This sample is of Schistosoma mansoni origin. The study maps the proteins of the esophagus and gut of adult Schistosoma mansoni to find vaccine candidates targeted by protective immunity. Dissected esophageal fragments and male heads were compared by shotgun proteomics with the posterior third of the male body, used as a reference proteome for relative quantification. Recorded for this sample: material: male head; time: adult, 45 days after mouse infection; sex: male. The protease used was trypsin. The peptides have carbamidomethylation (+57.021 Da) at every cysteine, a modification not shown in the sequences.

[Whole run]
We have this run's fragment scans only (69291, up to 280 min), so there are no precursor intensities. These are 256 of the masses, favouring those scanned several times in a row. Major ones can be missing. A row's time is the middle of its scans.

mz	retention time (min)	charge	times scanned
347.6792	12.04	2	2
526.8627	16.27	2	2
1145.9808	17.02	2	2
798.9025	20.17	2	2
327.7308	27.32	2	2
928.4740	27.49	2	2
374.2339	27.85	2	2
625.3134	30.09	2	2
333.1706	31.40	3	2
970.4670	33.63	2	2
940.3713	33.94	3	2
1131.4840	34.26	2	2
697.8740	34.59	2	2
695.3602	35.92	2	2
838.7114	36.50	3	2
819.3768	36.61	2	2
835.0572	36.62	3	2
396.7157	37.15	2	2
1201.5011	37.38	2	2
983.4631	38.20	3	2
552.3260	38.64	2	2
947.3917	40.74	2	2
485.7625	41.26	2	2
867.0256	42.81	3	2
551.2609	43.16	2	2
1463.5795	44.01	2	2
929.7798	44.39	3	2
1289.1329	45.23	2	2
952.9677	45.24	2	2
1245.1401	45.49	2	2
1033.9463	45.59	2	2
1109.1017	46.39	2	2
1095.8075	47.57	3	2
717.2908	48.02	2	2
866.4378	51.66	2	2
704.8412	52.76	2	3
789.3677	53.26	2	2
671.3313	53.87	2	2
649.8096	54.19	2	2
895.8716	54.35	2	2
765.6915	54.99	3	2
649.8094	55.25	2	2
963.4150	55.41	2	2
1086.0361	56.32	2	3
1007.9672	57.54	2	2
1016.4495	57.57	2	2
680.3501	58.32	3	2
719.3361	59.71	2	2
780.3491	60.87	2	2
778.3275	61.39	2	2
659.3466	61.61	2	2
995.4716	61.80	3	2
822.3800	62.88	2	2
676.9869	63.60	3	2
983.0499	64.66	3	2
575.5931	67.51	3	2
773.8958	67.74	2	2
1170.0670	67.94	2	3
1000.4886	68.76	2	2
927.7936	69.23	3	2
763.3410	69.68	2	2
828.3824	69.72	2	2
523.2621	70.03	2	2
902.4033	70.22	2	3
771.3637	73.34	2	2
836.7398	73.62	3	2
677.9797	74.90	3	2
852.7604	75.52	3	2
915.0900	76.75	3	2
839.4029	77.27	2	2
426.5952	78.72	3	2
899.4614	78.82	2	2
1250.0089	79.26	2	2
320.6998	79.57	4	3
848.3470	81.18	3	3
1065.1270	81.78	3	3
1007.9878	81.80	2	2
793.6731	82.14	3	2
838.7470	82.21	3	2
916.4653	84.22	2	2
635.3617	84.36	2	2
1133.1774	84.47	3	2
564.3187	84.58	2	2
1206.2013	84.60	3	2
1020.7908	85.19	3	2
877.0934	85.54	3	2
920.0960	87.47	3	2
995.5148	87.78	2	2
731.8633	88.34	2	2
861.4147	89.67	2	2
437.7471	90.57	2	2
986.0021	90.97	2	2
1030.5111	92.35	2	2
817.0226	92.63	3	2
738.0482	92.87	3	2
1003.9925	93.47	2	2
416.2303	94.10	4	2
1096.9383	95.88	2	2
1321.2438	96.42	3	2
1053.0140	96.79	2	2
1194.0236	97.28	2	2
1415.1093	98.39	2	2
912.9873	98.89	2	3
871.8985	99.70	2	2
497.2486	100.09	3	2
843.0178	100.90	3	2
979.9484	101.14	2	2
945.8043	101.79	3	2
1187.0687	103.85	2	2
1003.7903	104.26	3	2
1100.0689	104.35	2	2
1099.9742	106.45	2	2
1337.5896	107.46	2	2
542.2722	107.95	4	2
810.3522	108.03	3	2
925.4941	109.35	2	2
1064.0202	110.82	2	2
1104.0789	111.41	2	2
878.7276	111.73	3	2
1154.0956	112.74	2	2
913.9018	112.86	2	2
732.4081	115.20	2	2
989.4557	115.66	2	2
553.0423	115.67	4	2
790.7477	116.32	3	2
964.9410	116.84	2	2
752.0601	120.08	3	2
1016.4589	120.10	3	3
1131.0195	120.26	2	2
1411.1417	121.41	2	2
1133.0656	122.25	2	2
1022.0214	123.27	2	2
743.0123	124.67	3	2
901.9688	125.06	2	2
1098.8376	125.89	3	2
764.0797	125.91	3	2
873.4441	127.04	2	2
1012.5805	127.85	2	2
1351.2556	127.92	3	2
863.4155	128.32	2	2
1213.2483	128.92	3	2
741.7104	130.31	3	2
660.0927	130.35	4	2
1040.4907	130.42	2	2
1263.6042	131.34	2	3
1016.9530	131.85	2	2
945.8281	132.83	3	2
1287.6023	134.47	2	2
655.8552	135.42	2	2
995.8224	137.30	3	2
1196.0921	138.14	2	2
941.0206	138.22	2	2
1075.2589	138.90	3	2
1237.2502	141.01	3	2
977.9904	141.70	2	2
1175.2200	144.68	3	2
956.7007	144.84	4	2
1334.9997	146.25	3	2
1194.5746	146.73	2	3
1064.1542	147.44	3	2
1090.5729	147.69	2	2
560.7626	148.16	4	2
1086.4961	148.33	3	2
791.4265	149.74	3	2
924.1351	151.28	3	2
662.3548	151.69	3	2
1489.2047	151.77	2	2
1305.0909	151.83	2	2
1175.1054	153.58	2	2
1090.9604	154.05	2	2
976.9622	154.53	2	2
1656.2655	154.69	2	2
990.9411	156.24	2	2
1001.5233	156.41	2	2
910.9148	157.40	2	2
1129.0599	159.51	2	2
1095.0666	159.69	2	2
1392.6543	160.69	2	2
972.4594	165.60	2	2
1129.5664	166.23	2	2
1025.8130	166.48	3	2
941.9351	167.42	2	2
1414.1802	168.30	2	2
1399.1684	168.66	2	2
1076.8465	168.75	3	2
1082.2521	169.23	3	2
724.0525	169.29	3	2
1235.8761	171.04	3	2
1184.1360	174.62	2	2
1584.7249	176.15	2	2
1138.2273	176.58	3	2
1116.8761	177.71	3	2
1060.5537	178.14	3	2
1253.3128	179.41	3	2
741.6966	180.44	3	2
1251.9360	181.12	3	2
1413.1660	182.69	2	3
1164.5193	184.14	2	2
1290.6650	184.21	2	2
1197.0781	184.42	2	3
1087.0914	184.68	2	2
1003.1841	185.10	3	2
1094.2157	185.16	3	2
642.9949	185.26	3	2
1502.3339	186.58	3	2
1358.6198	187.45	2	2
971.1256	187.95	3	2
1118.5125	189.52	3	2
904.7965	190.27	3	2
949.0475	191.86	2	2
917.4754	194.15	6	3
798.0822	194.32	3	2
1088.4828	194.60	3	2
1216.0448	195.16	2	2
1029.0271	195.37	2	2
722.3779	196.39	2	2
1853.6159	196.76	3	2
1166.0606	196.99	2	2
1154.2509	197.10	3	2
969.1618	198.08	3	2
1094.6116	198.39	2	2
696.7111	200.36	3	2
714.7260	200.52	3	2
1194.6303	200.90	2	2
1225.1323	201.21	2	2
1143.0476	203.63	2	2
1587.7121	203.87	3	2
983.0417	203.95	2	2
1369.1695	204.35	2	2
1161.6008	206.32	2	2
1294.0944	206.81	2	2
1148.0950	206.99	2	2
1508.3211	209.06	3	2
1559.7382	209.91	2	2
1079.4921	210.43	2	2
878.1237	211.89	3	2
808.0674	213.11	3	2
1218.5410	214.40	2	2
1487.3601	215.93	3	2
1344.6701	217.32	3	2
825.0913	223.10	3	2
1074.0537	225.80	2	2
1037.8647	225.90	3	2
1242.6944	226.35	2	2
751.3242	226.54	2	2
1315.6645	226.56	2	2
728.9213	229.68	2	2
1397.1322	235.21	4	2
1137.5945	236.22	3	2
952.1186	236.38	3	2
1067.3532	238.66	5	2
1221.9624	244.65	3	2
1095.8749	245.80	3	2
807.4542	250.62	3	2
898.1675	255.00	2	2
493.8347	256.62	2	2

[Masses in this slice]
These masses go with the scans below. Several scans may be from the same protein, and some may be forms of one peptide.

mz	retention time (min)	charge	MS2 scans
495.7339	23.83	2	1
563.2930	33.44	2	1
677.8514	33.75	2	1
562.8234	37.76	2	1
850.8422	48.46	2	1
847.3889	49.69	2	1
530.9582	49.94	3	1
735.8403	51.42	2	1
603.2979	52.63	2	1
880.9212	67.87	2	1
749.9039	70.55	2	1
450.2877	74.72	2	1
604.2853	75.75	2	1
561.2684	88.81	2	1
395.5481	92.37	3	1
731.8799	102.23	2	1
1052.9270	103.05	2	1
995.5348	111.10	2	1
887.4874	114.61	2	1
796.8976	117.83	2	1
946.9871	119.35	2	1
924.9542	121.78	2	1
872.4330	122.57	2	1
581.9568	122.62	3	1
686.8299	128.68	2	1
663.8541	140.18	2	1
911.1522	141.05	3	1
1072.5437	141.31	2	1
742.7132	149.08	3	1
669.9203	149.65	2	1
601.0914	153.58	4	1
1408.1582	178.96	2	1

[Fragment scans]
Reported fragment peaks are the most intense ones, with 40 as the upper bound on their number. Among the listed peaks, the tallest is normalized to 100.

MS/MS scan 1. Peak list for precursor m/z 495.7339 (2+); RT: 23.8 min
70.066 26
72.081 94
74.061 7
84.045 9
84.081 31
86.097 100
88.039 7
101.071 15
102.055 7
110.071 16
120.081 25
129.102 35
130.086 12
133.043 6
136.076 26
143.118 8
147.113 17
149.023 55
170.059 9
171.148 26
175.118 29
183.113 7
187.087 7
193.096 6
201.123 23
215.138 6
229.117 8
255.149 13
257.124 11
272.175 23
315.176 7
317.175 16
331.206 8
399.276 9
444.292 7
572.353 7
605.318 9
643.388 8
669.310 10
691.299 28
Explained peaks: {"y1 +R": 175.118, "y7": 691.299, "b7-H2O": 669.310, "a2": 272.175, "E-H2O immonium": 84.045, "L/I immonium": 86.097, "E immonium": 102.055}
Sequence: WISGGGEER
Estimated probability: 90%
Also possible: nothing close
Source protein: Basement membrane-specific heparan sulfate proteoglycan core protein (A0A5K4F322)

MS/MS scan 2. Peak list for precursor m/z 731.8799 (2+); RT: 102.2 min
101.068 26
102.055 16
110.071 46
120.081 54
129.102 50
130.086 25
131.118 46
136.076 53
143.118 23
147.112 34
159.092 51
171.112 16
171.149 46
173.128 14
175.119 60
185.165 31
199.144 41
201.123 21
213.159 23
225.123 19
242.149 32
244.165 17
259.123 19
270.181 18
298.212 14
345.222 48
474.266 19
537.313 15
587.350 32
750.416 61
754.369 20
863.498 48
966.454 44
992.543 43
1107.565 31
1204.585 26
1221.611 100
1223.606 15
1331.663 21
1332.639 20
Explained peaks: {"y1 +R": 175.119, "y3 +GI": 345.222, "y4 +E": 474.266, "y5 +L": 587.350, "y6 +Y": 750.416, "y7 +L": 863.498, "y8 +E": 992.543, "y9 +D": 1107.565, "y10 +N": 1221.611, "b2 +IQ": 242.149, "y10-NH3": 1204.585, "y11-H2O": 1331.663, "y11-NH3": 1332.639, "b2-NH3": 225.123, "internal GI-CO": 143.118, "internal GI": 171.112, "E immonium": 102.055, "Y immonium": 136.076}
Sequence: IQNDELYLEGIR
Estimated probability: 99%
Also possible: nothing close
Source protein: Basement membrane-specific heparan sulfate proteoglycan core protein (A0A5K4F322)

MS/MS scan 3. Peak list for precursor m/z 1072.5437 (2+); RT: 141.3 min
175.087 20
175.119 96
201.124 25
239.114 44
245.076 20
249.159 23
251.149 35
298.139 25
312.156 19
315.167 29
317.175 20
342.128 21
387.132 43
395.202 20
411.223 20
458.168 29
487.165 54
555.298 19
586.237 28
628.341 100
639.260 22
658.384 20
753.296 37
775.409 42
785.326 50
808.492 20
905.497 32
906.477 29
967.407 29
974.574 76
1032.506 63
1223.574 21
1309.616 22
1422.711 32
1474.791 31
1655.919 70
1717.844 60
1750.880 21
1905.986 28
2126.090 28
Explained peaks: {"y1 +R": 175.119, "y5": 658.384, "y17": 1905.986, "b2 +HT": 239.114, "b4 +GV": 395.202}
Sequence: HTGVFQCTALNSIGQIIER
Estimated probability: 90%
Also possible: nothing close
Source protein: Basement membrane-specific heparan sulfate proteoglycan core protein (A0A5K4F322)

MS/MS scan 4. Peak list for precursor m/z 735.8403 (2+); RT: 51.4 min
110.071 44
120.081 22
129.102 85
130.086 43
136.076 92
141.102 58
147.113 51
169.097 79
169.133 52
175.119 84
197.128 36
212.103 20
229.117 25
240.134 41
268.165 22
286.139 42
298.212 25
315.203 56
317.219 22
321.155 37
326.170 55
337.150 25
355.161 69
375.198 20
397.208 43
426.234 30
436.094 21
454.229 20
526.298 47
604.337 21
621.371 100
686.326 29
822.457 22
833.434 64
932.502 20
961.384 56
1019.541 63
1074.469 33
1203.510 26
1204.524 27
Explained peaks: {"y1 +K": 147.113, "y3 +PA": 315.203, "y5 +PN": 526.298, "y6 +C": 686.326, "y8 +CD": 961.384, "y9 +I": 1074.469, "y10 +E": 1203.510, "b2 +AP": 169.097, "b3 +V": 268.165, "b4 +E": 397.208, "y1-H2O": 129.102, "y1-NH3": 130.086, "a2": 141.102, "internal PVE": 326.170, "internal CDC": 436.094, "y10 isotope": 1204.524}
Sequence: APVEICDCPNPAK
Estimated probability: 99%
Also possible: nothing close
Source protein: Basement membrane-specific heparan sulfate proteoglycan core protein (A0A5K4F322)

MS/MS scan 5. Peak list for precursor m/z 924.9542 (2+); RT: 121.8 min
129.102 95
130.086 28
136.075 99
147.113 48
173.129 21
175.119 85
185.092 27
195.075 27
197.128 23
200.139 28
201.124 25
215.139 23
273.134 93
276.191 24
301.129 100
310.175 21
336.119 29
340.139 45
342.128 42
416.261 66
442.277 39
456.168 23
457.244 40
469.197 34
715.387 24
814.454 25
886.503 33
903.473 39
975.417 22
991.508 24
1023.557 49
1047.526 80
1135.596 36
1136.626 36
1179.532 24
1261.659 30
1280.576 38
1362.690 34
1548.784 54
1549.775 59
Explained peaks: {"y1 +R": 175.119, "y4 +ALG": 416.261, "y8": 903.473, "y10 +GS": 1047.526, "y12 +TI": 1261.659, "y13 +T": 1362.690, "y14 +W": 1548.784, "b2 +HY": 301.129, "b3-H2O": 469.197, "a2": 273.134, "internal SP": 185.092, "internal TI-H2O": 197.128, "internal TI": 215.139, "Y immonium": 136.075, "y14 isotope": 1549.775}
Sequence: HYWTTIGSPQFDALGR
Estimated probability: 90%
Also possible: nothing close
Source protein: Basement membrane-specific heparan sulfate proteoglycan core protein (A0A5K4F322)

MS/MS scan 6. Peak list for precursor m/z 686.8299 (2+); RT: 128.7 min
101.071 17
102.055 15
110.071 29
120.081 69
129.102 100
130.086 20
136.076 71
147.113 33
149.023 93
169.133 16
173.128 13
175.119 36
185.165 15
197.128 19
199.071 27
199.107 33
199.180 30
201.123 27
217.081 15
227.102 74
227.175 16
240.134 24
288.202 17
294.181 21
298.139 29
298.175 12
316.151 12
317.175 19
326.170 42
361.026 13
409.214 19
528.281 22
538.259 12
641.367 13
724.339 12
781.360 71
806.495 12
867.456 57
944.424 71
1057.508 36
Explained peaks: {"y1 +R": 175.119, "y3 +FS": 409.214, "y4 +E": 538.259, "y5 +W": 724.339, "y6 +G": 781.360, "y7 +Y": 944.424, "y8 +L": 1057.508, "b2 +ES": 217.081, "b3 +V": 316.151, "b2-H2O": 199.071, "b3-H2O": 298.139, "a1": 102.055, "F immonium": 120.081, "Y immonium": 136.076}
Sequence: ESVLYGWEFSR
Estimated probability: 99%
Also possible: nothing close
Source protein: Basement membrane-specific heparan sulfate proteoglycan core protein (A0A5K4F322)

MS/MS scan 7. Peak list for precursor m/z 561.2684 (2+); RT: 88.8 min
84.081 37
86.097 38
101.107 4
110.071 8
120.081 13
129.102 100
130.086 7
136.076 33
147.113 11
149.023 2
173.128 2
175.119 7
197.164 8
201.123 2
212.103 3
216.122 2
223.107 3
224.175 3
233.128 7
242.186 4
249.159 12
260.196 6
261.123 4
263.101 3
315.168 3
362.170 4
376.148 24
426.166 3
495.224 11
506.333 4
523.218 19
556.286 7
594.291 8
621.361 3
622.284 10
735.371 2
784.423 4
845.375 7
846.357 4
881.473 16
Explained peaks: {"y1 +R": 175.119, "y4 +FSF": 556.286, "y7 +SSD": 845.375, "a2": 249.159, "L/I immonium": 86.097, "F immonium": 120.081, "Y immonium": 136.076}
Sequence: YISSDFSFR
Estimated probability: 90%
Also possible: nothing close
Source protein: Basement membrane-specific heparan sulfate proteoglycan core protein (A0A5K4F322)

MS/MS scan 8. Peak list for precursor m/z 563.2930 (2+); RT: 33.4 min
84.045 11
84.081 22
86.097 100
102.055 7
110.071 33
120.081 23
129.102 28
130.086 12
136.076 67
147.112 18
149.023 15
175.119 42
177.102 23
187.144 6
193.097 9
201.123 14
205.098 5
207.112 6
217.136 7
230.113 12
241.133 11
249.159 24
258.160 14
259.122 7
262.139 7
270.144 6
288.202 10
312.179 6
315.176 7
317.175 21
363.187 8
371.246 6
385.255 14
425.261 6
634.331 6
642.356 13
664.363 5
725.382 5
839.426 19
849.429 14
Explained peaks: {"y1 +K": 147.112, "y2 +D": 262.139, "y3 +T": 363.187, "y8": 849.429, "y1-H2O": 129.102, "y1-NH3": 130.086, "a2": 249.159, "Q-NH3 immonium": 84.045, "K-NH3 immonium": 84.081, "L/I immonium": 86.097, "Y immonium": 136.076}
Sequence: IYSSLAQTDK
Estimated probability: 90%
Also possible: nothing close
Source protein: Basement membrane-specific heparan sulfate proteoglycan core protein (A0A5K4F322)

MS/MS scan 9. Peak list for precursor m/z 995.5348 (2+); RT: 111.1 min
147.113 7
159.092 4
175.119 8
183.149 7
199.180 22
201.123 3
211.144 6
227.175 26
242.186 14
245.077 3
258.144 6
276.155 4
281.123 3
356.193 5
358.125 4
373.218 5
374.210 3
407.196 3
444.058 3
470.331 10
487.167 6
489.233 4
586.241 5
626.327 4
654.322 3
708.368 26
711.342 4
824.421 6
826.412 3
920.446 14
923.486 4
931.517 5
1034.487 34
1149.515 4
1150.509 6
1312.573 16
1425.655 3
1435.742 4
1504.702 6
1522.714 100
Explained peaks: {"y1 +R": 175.119, "y3 +PT": 373.218, "y6 +STF": 708.368, "y8 +PD": 920.446, "y9 +N": 1034.487, "y10 +D": 1149.515, "y11 +Y": 1312.573, "y12 +I": 1425.655, "y13 +P": 1522.714, "b2 +II": 227.175, "y3-NH3": 356.193, "y13-H2O": 1504.702, "a2": 199.180, "internal PI-CO": 183.149, "internal PI": 211.144, "internal LK": 242.186, "internal PIY": 374.210, "internal PIYD": 489.233}
Sequence: IILKPIYDNPDSTFPTR
Estimated probability: 99%
Also possible: nothing close
Source protein: Basement membrane-specific heparan sulfate proteoglycan core protein (A0A5K4F322)

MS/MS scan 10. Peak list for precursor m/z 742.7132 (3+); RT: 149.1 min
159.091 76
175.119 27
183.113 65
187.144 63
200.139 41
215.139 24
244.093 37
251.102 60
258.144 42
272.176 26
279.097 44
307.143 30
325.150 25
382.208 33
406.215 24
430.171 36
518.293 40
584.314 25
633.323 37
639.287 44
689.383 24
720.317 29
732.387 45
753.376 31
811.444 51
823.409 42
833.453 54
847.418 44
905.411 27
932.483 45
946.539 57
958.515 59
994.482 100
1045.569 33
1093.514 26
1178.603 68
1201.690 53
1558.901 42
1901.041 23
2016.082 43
Explained peaks: {"y7": 753.376, "b6": 584.314, "b8 +VQ": 811.444, "b9 +F": 958.515, "y7-CH4SO": 689.383}
Sequence: ARPGTTVQFLCELSTITGM(ox)K
Estimated probability: 60%
Also possible: anything else (confidence 40%)
Source protein: Basement membrane-specific heparan sulfate proteoglycan core protein (A0A5K4F322), if the peptide is right

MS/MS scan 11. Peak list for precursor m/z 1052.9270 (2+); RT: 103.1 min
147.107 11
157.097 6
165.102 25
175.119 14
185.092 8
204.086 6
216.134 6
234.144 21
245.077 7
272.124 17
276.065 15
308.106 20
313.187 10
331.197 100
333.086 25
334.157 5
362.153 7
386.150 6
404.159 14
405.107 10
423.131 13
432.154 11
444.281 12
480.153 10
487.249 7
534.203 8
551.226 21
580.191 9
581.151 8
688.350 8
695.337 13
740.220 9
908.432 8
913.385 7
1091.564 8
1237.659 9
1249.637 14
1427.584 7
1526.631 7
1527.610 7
Explained peaks: {"y2 +SK": 234.144, "y3 +P": 331.197, "y4 +I": 444.281, "y6 +DE": 688.350, "y8 +GY": 908.432, "y13": 1526.631, "b2 +FC": 308.106, "b3 +D": 423.131, "b4 +G": 480.153, "y2-H2O": 216.134, "y3-H2O": 313.187, "internal GV": 157.097, "internal PS": 185.092, "internal ED": 245.077, "internal DGV": 272.124, "internal CD": 276.065, "internal CDG": 333.086, "internal DCE": 405.107, "internal CDGV": 432.154}
Sequence: FCDGVVDCEDGYDEIPSK
Estimated probability: 99%
Also possible: nothing close
Source protein: Basement membrane-specific heparan sulfate proteoglycan core protein (A0A5K4F322)

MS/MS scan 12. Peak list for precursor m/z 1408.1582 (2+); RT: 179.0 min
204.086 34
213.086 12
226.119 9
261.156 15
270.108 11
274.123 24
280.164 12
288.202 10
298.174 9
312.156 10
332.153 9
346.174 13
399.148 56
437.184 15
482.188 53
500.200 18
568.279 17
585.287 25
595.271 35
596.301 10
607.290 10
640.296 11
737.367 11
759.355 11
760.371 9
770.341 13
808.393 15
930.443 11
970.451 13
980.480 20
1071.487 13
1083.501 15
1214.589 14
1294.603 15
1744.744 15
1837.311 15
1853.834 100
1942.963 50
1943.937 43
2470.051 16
Explained peaks: {"y2 +NK": 261.156, "y5 +SYE": 640.296, "y9": 1083.501, "y15": 1853.834, "y12-NH3^2": 770.341}
Sequence: FTTPNGETIPTVYYFNSIESYENK with an M+1 precursor
Estimated probability: 30%
Also possible: FTTPN(deam)GETIPTVYYFNSIESYENK (confidence 25%); anything else (confidence 45%)
A deamidated peptide is hard to tell from a heavier isotope of the unmodified one.
Source protein: Basement membrane-specific heparan sulfate proteoglycan core protein (A0A5K4F322), if the peptide is right

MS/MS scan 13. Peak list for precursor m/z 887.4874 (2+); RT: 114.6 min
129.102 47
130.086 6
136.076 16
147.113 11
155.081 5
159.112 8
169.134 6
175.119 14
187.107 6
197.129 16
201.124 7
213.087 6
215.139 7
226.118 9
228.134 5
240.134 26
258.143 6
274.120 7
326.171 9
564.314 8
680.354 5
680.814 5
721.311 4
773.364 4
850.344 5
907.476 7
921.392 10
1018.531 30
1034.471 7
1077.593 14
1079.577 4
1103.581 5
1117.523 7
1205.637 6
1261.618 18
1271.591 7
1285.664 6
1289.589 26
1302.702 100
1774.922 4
Explained peaks: {"y1 +R": 175.119, "y5": 680.354, "y7 +NI": 907.476, "y9 +GL": 1077.593, "y10 +Q": 1205.637, "y11 +P": 1302.702, "b2 +LT": 215.139, "y11-NH3": 1285.664, "b2-H2O": 197.129, "b3-H2O": 326.171}
Sequence: LTEKPQGLNIFCVVR
Estimated probability: 99%
Also possible: nothing close
Source protein: Basement membrane-specific heparan sulfate proteoglycan core protein (A0A5K4F322)

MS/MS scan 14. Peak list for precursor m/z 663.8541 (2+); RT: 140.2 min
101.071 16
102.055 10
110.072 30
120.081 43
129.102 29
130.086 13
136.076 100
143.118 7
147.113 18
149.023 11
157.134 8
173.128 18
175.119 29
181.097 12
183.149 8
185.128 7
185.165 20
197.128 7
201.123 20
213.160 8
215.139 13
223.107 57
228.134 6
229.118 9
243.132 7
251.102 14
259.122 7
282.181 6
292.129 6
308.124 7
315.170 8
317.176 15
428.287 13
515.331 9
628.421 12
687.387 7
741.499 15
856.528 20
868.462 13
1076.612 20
Explained peaks: {"y1 +R": 175.119, "y4 +INL": 515.331, "y5 +I": 628.421, "y6 +I": 741.499, "y7 +D": 856.528, "y9 +GY": 1076.612, "b2 +SY": 251.102, "b3 +G": 308.124, "a2": 223.107, "internal DI-CO": 201.123, "internal IN": 228.134, "internal DI": 229.118, "Y immonium": 136.076}
Sequence: SYGYDIIINLR
Estimated probability: 99%
Also possible: nothing close
Source protein: Basement membrane-specific heparan sulfate proteoglycan core protein (A0A5K4F322)

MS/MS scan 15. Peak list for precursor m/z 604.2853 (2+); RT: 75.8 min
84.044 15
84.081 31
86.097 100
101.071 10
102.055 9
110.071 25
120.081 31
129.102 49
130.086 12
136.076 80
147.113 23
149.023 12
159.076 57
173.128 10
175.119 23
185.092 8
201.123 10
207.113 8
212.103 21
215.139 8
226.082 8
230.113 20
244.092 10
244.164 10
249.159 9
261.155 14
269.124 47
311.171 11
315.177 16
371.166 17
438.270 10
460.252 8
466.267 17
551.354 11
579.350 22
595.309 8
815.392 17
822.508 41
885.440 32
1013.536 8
Explained peaks: {"y1 +K": 147.113, "y5": 595.309, "y7 +GY": 815.392, "b2 +TG": 159.076, "b3 +A": 230.113, "y1-H2O": 129.102, "y1-NH3": 130.086, "b3-H2O": 212.103, "K-NH3 immonium": 84.081, "F immonium": 120.081, "Y immonium": 136.076}
Sequence: TGAYGYSDFVK
Estimated probability: 99%
Also possible: nothing close
Source protein: Basement membrane-specific heparan sulfate proteoglycan core protein (A0A5K4F322)

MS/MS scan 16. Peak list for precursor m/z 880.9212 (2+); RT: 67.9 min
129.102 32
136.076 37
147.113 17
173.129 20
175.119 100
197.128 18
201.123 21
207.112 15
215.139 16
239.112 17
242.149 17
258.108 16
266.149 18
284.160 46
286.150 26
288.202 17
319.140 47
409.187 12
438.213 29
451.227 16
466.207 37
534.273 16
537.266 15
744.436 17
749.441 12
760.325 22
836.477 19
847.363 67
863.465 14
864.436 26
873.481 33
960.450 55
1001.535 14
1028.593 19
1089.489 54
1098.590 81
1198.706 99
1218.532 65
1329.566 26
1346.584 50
Explained peaks: {"y1 +R": 175.119, "y6": 760.325, "y7 +S": 847.363, "y8 +L": 960.450, "y9 +E": 1089.489, "y10 +E": 1218.532, "y11 +Q": 1346.584, "b2 +IT": 215.139, "y2-H2O": 286.150, "y11-NH3": 1329.566, "b2-H2O": 197.128, "b3-H2O": 284.160, "internal SI-CO": 173.129, "internal SI": 201.123, "internal IQ": 242.149, "internal QE": 258.108}
Sequence: ITSIQEELSNNNNER
Estimated probability: 99%
Also possible: nothing close
Source protein: Basement membrane-specific heparan sulfate proteoglycan core protein (A0A5K4F322)

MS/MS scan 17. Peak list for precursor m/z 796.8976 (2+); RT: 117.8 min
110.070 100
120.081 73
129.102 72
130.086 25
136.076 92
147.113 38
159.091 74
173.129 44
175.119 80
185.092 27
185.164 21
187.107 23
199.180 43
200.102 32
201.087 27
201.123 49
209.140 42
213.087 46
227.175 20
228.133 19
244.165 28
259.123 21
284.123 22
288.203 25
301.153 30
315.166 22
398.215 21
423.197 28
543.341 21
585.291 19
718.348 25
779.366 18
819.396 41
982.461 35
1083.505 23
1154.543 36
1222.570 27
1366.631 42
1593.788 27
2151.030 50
Explained peaks: {"y1 +R": 175.119, "y5": 718.348, "y6 +T": 819.396, "y7 +Y": 982.461, "y8 +T": 1083.505, "y9 +A": 1154.543, "y11 +PD": 1366.631, "b2 +IL": 227.175, "a2": 199.180, "internal PDA": 284.123, "Y immonium": 136.076, "W immonium": 159.091}
Sequence: ILPDATYTWEVER
Estimated probability: 99%
Also possible: nothing close
Source protein: Basement membrane-specific heparan sulfate proteoglycan core protein (A0A5K4F322)

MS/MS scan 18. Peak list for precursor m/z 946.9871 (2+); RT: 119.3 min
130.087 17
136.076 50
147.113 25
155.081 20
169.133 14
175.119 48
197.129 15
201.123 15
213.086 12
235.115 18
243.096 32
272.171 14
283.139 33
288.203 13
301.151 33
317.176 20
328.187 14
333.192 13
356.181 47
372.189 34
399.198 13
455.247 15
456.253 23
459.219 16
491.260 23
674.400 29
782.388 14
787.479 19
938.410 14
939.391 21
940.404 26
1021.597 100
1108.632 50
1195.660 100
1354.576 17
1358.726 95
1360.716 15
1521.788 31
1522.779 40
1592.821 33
Explained peaks: {"y1 +R": 175.119, "y2 +I": 288.203, "y5 +SLW": 674.400, "y6 +I": 787.479, "y8 +PH": 1021.597, "y9 +S": 1108.632, "y10 +S": 1195.660, "y11 +Y": 1358.726, "y12 +Y": 1521.788, "y13 +A": 1592.821, "b3 +ATQ": 301.151, "b4 +A": 372.189, "b2-H2O": 155.081, "b3-H2O": 283.139, "internal IS": 201.123, "Y immonium": 136.076, "y12 isotope": 1522.779}
Sequence: ATQAYYSSPHISLWIR
Estimated probability: 99%
Also possible: nothing close
Source protein: Basement membrane-specific heparan sulfate proteoglycan core protein (A0A5K4F322)

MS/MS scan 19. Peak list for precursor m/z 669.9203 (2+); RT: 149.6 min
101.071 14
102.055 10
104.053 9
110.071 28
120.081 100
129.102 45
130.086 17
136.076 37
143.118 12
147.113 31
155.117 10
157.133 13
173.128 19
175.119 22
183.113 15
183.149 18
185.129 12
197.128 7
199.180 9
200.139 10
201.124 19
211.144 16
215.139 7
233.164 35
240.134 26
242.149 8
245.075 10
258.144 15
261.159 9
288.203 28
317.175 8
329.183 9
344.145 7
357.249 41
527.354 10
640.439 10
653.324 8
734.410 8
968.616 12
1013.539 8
Explained peaks: {"y1 +K": 147.113, "y3 +PI": 357.249, "y5 +GL": 527.354, "y6 +I": 640.439, "y9 +SIQ": 968.616, "b2 +LS": 201.124, "b3 +G": 258.144, "y1-H2O": 129.102, "y1-NH3": 130.086, "b2-H2O": 183.113, "b3-H2O": 240.134, "a2": 173.128, "internal SIQ": 329.183, "Q immonium": 101.071}
Sequence: LSGLSIQIGLPIK
Estimated probability: 99%
Also possible: nothing close
Source protein: Basement membrane-specific heparan sulfate proteoglycan core protein (A0A5K4F322)

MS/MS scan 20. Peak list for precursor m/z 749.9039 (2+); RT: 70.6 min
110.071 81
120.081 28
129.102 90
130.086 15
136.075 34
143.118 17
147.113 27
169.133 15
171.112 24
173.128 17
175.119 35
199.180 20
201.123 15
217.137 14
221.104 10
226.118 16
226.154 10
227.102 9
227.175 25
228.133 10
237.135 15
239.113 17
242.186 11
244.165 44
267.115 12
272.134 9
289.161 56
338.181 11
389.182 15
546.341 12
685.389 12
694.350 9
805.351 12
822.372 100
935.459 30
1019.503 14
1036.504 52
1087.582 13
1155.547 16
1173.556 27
Explained peaks: {"y1 +R": 175.119, "y2 +N": 289.161, "y7": 822.372, "y8 +I": 935.459, "y9 +T": 1036.504, "y10 +H": 1173.556, "b2 +LL": 227.175, "y2-NH3": 272.134, "y7-NH3": 805.351, "y10-H2O": 1155.547, "b5-H2O": 546.341, "a2": 199.180, "internal HT-H2O": 221.104, "internal VH": 237.135, "internal HT": 239.113, "internal VHT": 338.181, "H immonium": 110.071, "Y immonium": 136.075}
Sequence: LLVHTIPTGYDNR
Estimated probability: 99%
Also possible: nothing close
Source protein: Basement membrane-specific heparan sulfate proteoglycan core protein (A0A5K4F322)

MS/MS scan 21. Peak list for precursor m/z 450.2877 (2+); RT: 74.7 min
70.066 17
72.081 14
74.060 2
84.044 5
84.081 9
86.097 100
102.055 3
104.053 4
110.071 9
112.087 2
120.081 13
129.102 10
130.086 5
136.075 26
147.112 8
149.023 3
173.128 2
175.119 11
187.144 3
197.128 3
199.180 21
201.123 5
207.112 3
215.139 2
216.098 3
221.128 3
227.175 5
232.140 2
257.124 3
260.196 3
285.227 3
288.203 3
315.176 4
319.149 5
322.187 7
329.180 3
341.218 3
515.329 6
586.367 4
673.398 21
Explained peaks: {"y1 +R": 175.119, "y2 +G": 232.140, "y5 +GLI": 515.329, "y6 +A": 586.367, "y7 +S": 673.398, "b2 +LL": 227.175, "a2": 199.180, "internal LS-CO": 173.128, "internal LS": 201.123, "internal SAG": 216.098, "internal LSAG": 329.180, "internal GLIG": 341.218, "L/I immonium": 86.097, "R-NH3 immonium": 112.087}
Sequence: LLSAGLIGR
Estimated probability: 99%
Also possible: nothing close
Source protein: Basement membrane-specific heparan sulfate proteoglycan core protein (A0A5K4F322)

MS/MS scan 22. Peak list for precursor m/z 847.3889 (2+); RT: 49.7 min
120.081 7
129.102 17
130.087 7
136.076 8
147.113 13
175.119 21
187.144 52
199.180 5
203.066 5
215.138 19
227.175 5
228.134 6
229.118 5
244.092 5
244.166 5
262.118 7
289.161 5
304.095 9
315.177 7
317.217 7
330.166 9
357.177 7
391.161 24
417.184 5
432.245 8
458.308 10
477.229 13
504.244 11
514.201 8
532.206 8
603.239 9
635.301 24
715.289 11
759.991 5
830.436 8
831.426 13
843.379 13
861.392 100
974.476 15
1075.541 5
Explained peaks: {"y1 +K": 147.113, "y4 +SQD": 477.229, "y6 +GT": 635.301, "y8 +PE": 861.392, "y9 +L": 974.476, "b2 +TL": 215.138, "b3 +D": 330.166, "y1-H2O": 129.102, "y1-NH3": 130.087, "y8-H2O": 843.379, "a2": 187.144, "internal DS": 203.066, "internal LD": 229.118, "internal QD": 244.092}
Sequence: TLDSDSTLPEGTSQDK
Estimated probability: 99%
Also possible: nothing close
Source protein: Basement membrane-specific heparan sulfate proteoglycan core protein (A0A5K4F322)

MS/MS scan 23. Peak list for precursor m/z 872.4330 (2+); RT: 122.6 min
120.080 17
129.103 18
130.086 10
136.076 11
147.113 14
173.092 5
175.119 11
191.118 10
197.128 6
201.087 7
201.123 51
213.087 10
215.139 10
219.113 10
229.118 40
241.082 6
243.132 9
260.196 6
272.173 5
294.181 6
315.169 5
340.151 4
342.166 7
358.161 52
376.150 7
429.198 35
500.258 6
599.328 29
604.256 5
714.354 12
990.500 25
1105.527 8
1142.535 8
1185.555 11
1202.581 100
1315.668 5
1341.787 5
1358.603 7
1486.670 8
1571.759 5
Explained peaks: {"y1 +R": 175.119, "y4 +THS": 500.258, "y5 +V": 599.328, "y6 +D": 714.354, "y8 +YI": 990.500, "y9 +D": 1105.527, "y10 +P": 1202.581, "y11 +I": 1315.668, "b2 +DI": 229.118, "b3 +E": 358.161, "b4 +A": 429.198, "y10-NH3": 1185.555, "b3-H2O": 340.151, "a2": 201.123, "internal EA-CO": 173.092, "internal EA": 201.087, "internal PD": 213.087, "internal IE-CO": 215.139, "internal IE": 243.132, "internal PDY": 376.150, "Y immonium": 136.076}
Sequence: DIEAIPDYIDVTHSR
Estimated probability: 99%
Also possible: nothing close
Source protein: Basement membrane-specific heparan sulfate proteoglycan core protein (A0A5K4F322)

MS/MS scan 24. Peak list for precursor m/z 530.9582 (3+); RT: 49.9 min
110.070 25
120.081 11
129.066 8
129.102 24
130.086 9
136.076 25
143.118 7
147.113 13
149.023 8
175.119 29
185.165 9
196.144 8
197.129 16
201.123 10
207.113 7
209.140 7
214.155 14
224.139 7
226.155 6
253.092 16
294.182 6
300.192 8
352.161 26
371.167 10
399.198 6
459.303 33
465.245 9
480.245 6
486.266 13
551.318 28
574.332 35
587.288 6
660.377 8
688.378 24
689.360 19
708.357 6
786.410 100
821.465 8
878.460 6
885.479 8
Explained peaks: {"y1 +R": 175.119, "y4 +GVK": 459.303, "y5 +D": 574.332, "y6 +D": 689.360, "y7 +P": 786.410, "y8 +V": 885.479, "b2-H2O": 224.139, "b5-H2O": 551.318, "b6-H2O": 688.378, "a2": 214.155, "internal VP": 197.129, "internal DH": 253.092, "internal VDH": 352.161, "internal IVDH": 465.245, "H immonium": 110.070}
Sequence: QIIVDHVPDDGVKR
Estimated probability: 90%
Also possible: nothing close
Source protein: Basement membrane-specific heparan sulfate proteoglycan core protein (A0A5K4F322)

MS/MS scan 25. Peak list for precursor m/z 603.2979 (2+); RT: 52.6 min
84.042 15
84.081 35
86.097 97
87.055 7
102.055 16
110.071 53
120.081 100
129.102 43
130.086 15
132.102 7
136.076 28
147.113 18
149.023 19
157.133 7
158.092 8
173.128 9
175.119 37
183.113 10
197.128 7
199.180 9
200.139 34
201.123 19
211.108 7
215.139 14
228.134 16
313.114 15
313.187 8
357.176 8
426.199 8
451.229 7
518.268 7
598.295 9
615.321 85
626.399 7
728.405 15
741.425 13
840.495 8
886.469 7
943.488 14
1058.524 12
Explained peaks: {"y1 +R": 175.119, "y5": 518.268, "y6 +P": 615.321, "y7 +L": 728.405, "y9 +GT": 886.469, "y10 +G": 943.488, "y11 +N(deam)": 1058.524, "y1-NH3": 158.092, "y6-NH3": 598.295, "internal TL-H2O": 197.128, "internal TL": 215.139, "L/I immonium": 86.097, "N immonium": 87.055, "F immonium": 120.081}
Sequence: FN(deam)GGTLPTGANR
Estimated probability: 99%
Also possible: nothing close
Source protein: Basement membrane-specific heparan sulfate proteoglycan core protein (A0A5K4F322)

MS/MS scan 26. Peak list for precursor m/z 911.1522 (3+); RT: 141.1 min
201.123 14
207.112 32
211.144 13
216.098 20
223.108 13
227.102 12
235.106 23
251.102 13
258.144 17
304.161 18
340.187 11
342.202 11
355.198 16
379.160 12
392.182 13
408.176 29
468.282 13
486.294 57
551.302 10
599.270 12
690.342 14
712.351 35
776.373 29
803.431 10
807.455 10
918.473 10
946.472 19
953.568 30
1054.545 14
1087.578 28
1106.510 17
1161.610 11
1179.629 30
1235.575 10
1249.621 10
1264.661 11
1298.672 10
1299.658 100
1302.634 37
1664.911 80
Explained peaks: {"y4": 486.294, "y8": 953.568, "y14": 1664.911, "b2 +YA": 235.106, "y2-H2O": 258.144, "y4-H2O": 468.282, "a2": 207.112, "internal LPE": 340.187, "internal IDL": 342.202, "internal PEK": 355.198, "internal SQY": 379.160, "internal YID": 392.182, "internal PEKED": 599.270, "internal PEKEDL": 712.351}
Sequence: YASQYIDLLPEKEDLPEKLPIEK
Estimated probability: 60%
Also possible: anything else (confidence 40%)
Source protein: Basement membrane-specific heparan sulfate proteoglycan core protein (A0A5K4F322), if the peptide is right

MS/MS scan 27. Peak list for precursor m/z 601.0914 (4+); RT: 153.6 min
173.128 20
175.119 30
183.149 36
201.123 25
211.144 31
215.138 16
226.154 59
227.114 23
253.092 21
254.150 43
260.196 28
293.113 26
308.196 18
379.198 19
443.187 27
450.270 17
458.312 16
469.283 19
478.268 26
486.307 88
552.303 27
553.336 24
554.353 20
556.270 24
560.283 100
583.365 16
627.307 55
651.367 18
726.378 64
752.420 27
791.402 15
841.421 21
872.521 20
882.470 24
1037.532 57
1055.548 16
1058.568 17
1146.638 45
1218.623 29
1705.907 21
Explained peaks: {"y2 +IK": 260.196, "y4 +YE": 552.303, "y5 +V": 651.367, "y6 +T": 752.420, "y10": 1146.638, "y15": 1705.907, "b4": 486.307, "b5 +P": 583.365, "b4-NH3": 469.283, "a4": 458.312, "internal PLP": 308.196, "internal PPIHD": 560.283}
Sequence: KFPLPIPPIHDPPSLTVYEIK
Estimated probability: 90%
Also possible: nothing close
Source protein: Basement membrane-specific heparan sulfate proteoglycan core protein (A0A5K4F322)

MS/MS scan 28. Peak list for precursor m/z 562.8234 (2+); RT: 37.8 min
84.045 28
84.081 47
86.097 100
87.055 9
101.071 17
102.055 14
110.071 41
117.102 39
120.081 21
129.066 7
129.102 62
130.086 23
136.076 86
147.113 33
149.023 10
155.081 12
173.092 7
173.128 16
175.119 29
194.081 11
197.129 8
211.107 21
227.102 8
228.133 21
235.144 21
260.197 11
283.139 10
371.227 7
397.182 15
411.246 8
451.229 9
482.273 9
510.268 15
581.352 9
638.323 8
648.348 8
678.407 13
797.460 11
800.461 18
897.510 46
Explained peaks: {"y1 +K": 147.113, "y2 +L": 260.197, "y7": 800.461, "y8 +P": 897.510, "b2 +VQ": 228.133, "b5 +PGQ": 510.268, "y1-H2O": 129.102, "y1-NH3": 130.086, "y3-NH3": 371.227, "b2-NH3": 211.107, "a5": 482.273, "internal QPG": 283.139, "internal PGQN": 397.182, "internal PGQNIQ": 638.323, "Q-NH3 immonium": 84.045, "K-NH3 immonium": 84.081, "L/I immonium": 86.097, "N immonium": 87.055, "Q immonium": 101.071}
Sequence: VQPGQNIQLK
Estimated probability: 99%
Also possible: nothing close
Source protein: Basement membrane-specific heparan sulfate proteoglycan core protein (A0A5K4F322)

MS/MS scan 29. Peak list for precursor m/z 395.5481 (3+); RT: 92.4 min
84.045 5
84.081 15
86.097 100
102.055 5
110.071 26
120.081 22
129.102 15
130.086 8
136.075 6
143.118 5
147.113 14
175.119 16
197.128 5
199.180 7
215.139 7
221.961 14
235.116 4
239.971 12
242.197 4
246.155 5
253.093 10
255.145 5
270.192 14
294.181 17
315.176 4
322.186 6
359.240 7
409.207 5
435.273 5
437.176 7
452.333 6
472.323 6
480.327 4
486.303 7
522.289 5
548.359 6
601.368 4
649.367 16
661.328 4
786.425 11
Explained peaks: {"y1 +K": 147.113, "y2 +F": 294.181, "y3 +D": 409.207, "y4 +L": 522.289, "b4": 437.176, "y1-H2O": 129.102, "y1-NH3": 130.086, "internal PH": 235.116, "internal HD": 253.093, "K-NH3 immonium": 84.081, "L/I immonium": 86.097, "H immonium": 110.071, "F immonium": 120.081}
Sequence: SPHDLLLDFK
Estimated probability: 99%
Also possible: nothing close
Source protein: Basement membrane-specific heparan sulfate proteoglycan core protein (A0A5K4F322)
Likely co-fragmented peptide: RIPITELLAR, charge 3, m/z 394.58; its peaks: y1 175.119, y2 246.155, b2 270.192, y3 359.240, y4 472.323, b4 480.327, y5 601.368

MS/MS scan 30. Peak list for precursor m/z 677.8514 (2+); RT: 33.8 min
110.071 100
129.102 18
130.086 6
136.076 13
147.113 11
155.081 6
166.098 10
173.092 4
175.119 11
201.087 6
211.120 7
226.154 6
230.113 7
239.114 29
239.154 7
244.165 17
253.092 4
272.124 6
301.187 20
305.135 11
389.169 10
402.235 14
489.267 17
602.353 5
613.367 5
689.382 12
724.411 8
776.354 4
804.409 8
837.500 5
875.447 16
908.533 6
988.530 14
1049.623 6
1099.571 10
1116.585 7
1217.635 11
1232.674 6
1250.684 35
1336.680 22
Explained peaks: {"y1 +K": 147.113, "y2 +P": 244.165, "y3 +G": 301.187, "y4 +T": 402.235, "y5 +S": 489.267, "y6 +L": 602.353, "y7 +S": 689.382, "y8 +D": 804.409, "y9 +A": 875.447, "y10 +L": 988.530, "y11 +Q": 1116.585, "y12 +T": 1217.635, "b2 +HT": 239.114, "y1-H2O": 129.102, "y1-NH3": 130.086, "y2-H2O": 226.154, "y11-NH3": 1099.571, "a2": 211.120, "internal GP": 155.081, "internal TQ": 230.113, "H immonium": 110.071}
Sequence: HTQLADSLSTGPK
Estimated probability: 99%
Also possible: nothing close
Source protein: Basement membrane-specific heparan sulfate proteoglycan core protein (A0A5K4F322)

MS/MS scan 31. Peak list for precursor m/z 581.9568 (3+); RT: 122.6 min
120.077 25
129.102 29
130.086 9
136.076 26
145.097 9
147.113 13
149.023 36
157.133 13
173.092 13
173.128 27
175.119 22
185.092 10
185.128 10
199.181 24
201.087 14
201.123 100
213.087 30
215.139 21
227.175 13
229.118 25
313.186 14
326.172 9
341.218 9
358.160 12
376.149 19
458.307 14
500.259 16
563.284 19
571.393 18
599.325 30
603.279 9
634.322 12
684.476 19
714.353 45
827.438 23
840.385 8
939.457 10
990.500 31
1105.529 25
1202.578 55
The same neutral mass as scan 23, at another charge and at about the same time. Recurring here: that scan's b3, y1, y4, y5, y6, y8, y9 and y10.
Explained peaks: {"y1 +R": 175.119, "y4 +THS": 500.259, "y5 +V": 599.325, "y6 +D": 714.353, "y7 +I": 827.438, "y8 +Y": 990.500, "y9 +D": 1105.529, "y10 +P": 1202.578, "b2 +DI": 229.118, "b3 +E": 358.160, "a2": 201.123, "internal AI-CO": 157.133, "internal EA-CO": 173.092, "internal PD-CO": 185.092, "internal AI": 185.128, "internal EA": 201.087, "internal PD": 213.087, "internal IPD": 326.172, "internal PDY": 376.149, "Y immonium": 136.076}
Sequence: DIEAIPDYIDVTHSR
Estimated probability: 99%
Also possible: nothing close
Source protein: Basement membrane-specific heparan sulfate proteoglycan core protein (A0A5K4F322)

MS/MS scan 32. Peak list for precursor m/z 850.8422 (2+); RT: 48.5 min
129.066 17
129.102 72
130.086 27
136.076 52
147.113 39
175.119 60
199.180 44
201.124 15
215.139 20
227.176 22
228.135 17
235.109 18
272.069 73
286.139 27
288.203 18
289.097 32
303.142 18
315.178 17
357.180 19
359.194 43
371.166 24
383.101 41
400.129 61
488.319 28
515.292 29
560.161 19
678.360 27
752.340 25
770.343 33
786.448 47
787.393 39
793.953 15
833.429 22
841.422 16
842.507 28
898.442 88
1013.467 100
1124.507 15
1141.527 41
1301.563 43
Explained peaks: {"y1 +K": 147.113, "y3 +PD": 359.194, "y4 +R": 515.292, "y5 +Y": 678.360, "y6 +Y": 841.422, "y7 +G": 898.442, "y8 +D": 1013.467, "y9 +Q": 1141.527, "y10 +C": 1301.563, "b2 +CQ": 289.097, "b3 +Q(-nh3)": 400.129, "b4 +C": 560.161, "y1-H2O": 129.102, "y1-NH3": 130.086, "y9-NH3": 1124.507, "b2-NH3": 272.069, "b3-NH3": 383.101, "Y immonium": 136.076}
Sequence: CQQ(-nh3)CQDGYYRPDK
Estimated probability: 60%
Also possible: CQ(-nh3)QCQDGYYRPDK (confidence 15%); anything else (confidence 25%)
These differ only in where the modification sits.
Source protein: Basement membrane-specific heparan sulfate proteoglycan core protein (A0A5K4F322), if the peptide is right

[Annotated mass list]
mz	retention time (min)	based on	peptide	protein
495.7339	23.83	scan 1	WISGGGEER	Basement membrane-specific heparan sulfate proteoglycan core protein (A0A5K4F322)
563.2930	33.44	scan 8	IYSSLAQTDK	Basement membrane-specific heparan sulfate proteoglycan core protein (A0A5K4F322)
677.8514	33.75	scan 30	HTQLADSLSTGPK	Basement membrane-specific heparan sulfate proteoglycan core protein (A0A5K4F322)
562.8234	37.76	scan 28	VQPGQNIQLK	Basement membrane-specific heparan sulfate proteoglycan core protein (A0A5K4F322)
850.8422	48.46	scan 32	CQQ(-nh3)CQDGYYRPDK (uncertain)	Basement membrane-specific heparan sulfate proteoglycan core protein (A0A5K4F322), if the peptide is right
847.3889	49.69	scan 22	TLDSDSTLPEGTSQDK	Basement membrane-specific heparan sulfate proteoglycan core protein (A0A5K4F322)
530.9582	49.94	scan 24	QIIVDHVPDDGVKR	Basement membrane-specific heparan sulfate proteoglycan core protein (A0A5K4F322)
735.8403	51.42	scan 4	APVEICDCPNPAK	Basement membrane-specific heparan sulfate proteoglycan core protein (A0A5K4F322)
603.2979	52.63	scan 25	FN(deam)GGTLPTGANR	Basement membrane-specific heparan sulfate proteoglycan core protein (A0A5K4F322)
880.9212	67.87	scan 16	ITSIQEELSNNNNER	Basement membrane-specific heparan sulfate proteoglycan core protein (A0A5K4F322)
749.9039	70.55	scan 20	LLVHTIPTGYDNR	Basement membrane-specific heparan sulfate proteoglycan core protein (A0A5K4F322)
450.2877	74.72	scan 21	LLSAGLIGR	Basement membrane-specific heparan sulfate proteoglycan core protein (A0A5K4F322)
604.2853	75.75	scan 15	TGAYGYSDFVK	Basement membrane-specific heparan sulfate proteoglycan core protein (A0A5K4F322)
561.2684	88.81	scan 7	YISSDFSFR	Basement membrane-specific heparan sulfate proteoglycan core protein (A0A5K4F322)
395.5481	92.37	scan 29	SPHDLLLDFK	Basement membrane-specific heparan sulfate proteoglycan core protein (A0A5K4F322)
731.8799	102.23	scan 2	IQNDELYLEGIR	Basement membrane-specific heparan sulfate proteoglycan core protein (A0A5K4F322)
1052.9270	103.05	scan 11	FCDGVVDCEDGYDEIPSK	Basement membrane-specific heparan sulfate proteoglycan core protein (A0A5K4F322)
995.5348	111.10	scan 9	IILKPIYDNPDSTFPTR	Basement membrane-specific heparan sulfate proteoglycan core protein (A0A5K4F322)
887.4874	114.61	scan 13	LTEKPQGLNIFCVVR	Basement membrane-specific heparan sulfate proteoglycan core protein (A0A5K4F322)
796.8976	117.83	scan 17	ILPDATYTWEVER	Basement membrane-specific heparan sulfate proteoglycan core protein (A0A5K4F322)
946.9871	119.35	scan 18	ATQAYYSSPHISLWIR	Basement membrane-specific heparan sulfate proteoglycan core protein (A0A5K4F322)
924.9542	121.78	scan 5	HYWTTIGSPQFDALGR	Basement membrane-specific heparan sulfate proteoglycan core protein (A0A5K4F322)
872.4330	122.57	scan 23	DIEAIPDYIDVTHSR	Basement membrane-specific heparan sulfate proteoglycan core protein (A0A5K4F322)
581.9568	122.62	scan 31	DIEAIPDYIDVTHSR	Basement membrane-specific heparan sulfate proteoglycan core protein (A0A5K4F322)
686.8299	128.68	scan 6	ESVLYGWEFSR	Basement membrane-specific heparan sulfate proteoglycan core protein (A0A5K4F322)
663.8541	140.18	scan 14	SYGYDIIINLR	Basement membrane-specific heparan sulfate proteoglycan core protein (A0A5K4F322)
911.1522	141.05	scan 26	YASQYIDLLPEKEDLPEKLPIEK (uncertain)	Basement membrane-specific heparan sulfate proteoglycan core protein (A0A5K4F322), if the peptide is right
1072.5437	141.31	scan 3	HTGVFQCTALNSIGQIIER	Basement membrane-specific heparan sulfate proteoglycan core protein (A0A5K4F322)
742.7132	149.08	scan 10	ARPGTTVQFLCELSTITGM(ox)K (uncertain)	Basement membrane-specific heparan sulfate proteoglycan core protein (A0A5K4F322), if the peptide is right
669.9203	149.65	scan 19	LSGLSIQIGLPIK	Basement membrane-specific heparan sulfate proteoglycan core protein (A0A5K4F322)
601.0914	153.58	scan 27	KFPLPIPPIHDPPSLTVYEIK	Basement membrane-specific heparan sulfate proteoglycan core protein (A0A5K4F322)
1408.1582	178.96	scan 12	FTTPNGETIPTVYYFNSIESYENK with an M+1 precursor (only a guess)	Basement membrane-specific heparan sulfate proteoglycan core protein (A0A5K4F322), if the peptide is right

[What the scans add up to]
- Scans 1, 2, 3, 4, 5, 6, 7, 8, 9, 11, 13, 14, 15, 16, 17, 18, 19, 20, 21, 22, 23, 24, 25, 27, 28, 29, 30 and 31: 27 peptides of Basement membrane-specific heparan sulfate proteoglycan core protein (A0A5K4F322). These scans cover residues 376-389, 463-474, 729-746, 977-986, 1040-1050, 1082-1094, 1556-1568, 1584-1596, 1787-1807, 1960-1975, 2123-2139, 2303-2312, 2402-2414, 2423-2437, 2444-2459, 2510-2524, 2570-2580, 2765-2799, 2844-2856, 2903-2911, 2933-2941, 3121-3131, 3361-3375, 3391-3400, 3441-3452 and 3712-3720 of its 6807 residues. Scans 10, 12, 26 and 32 may belong here too.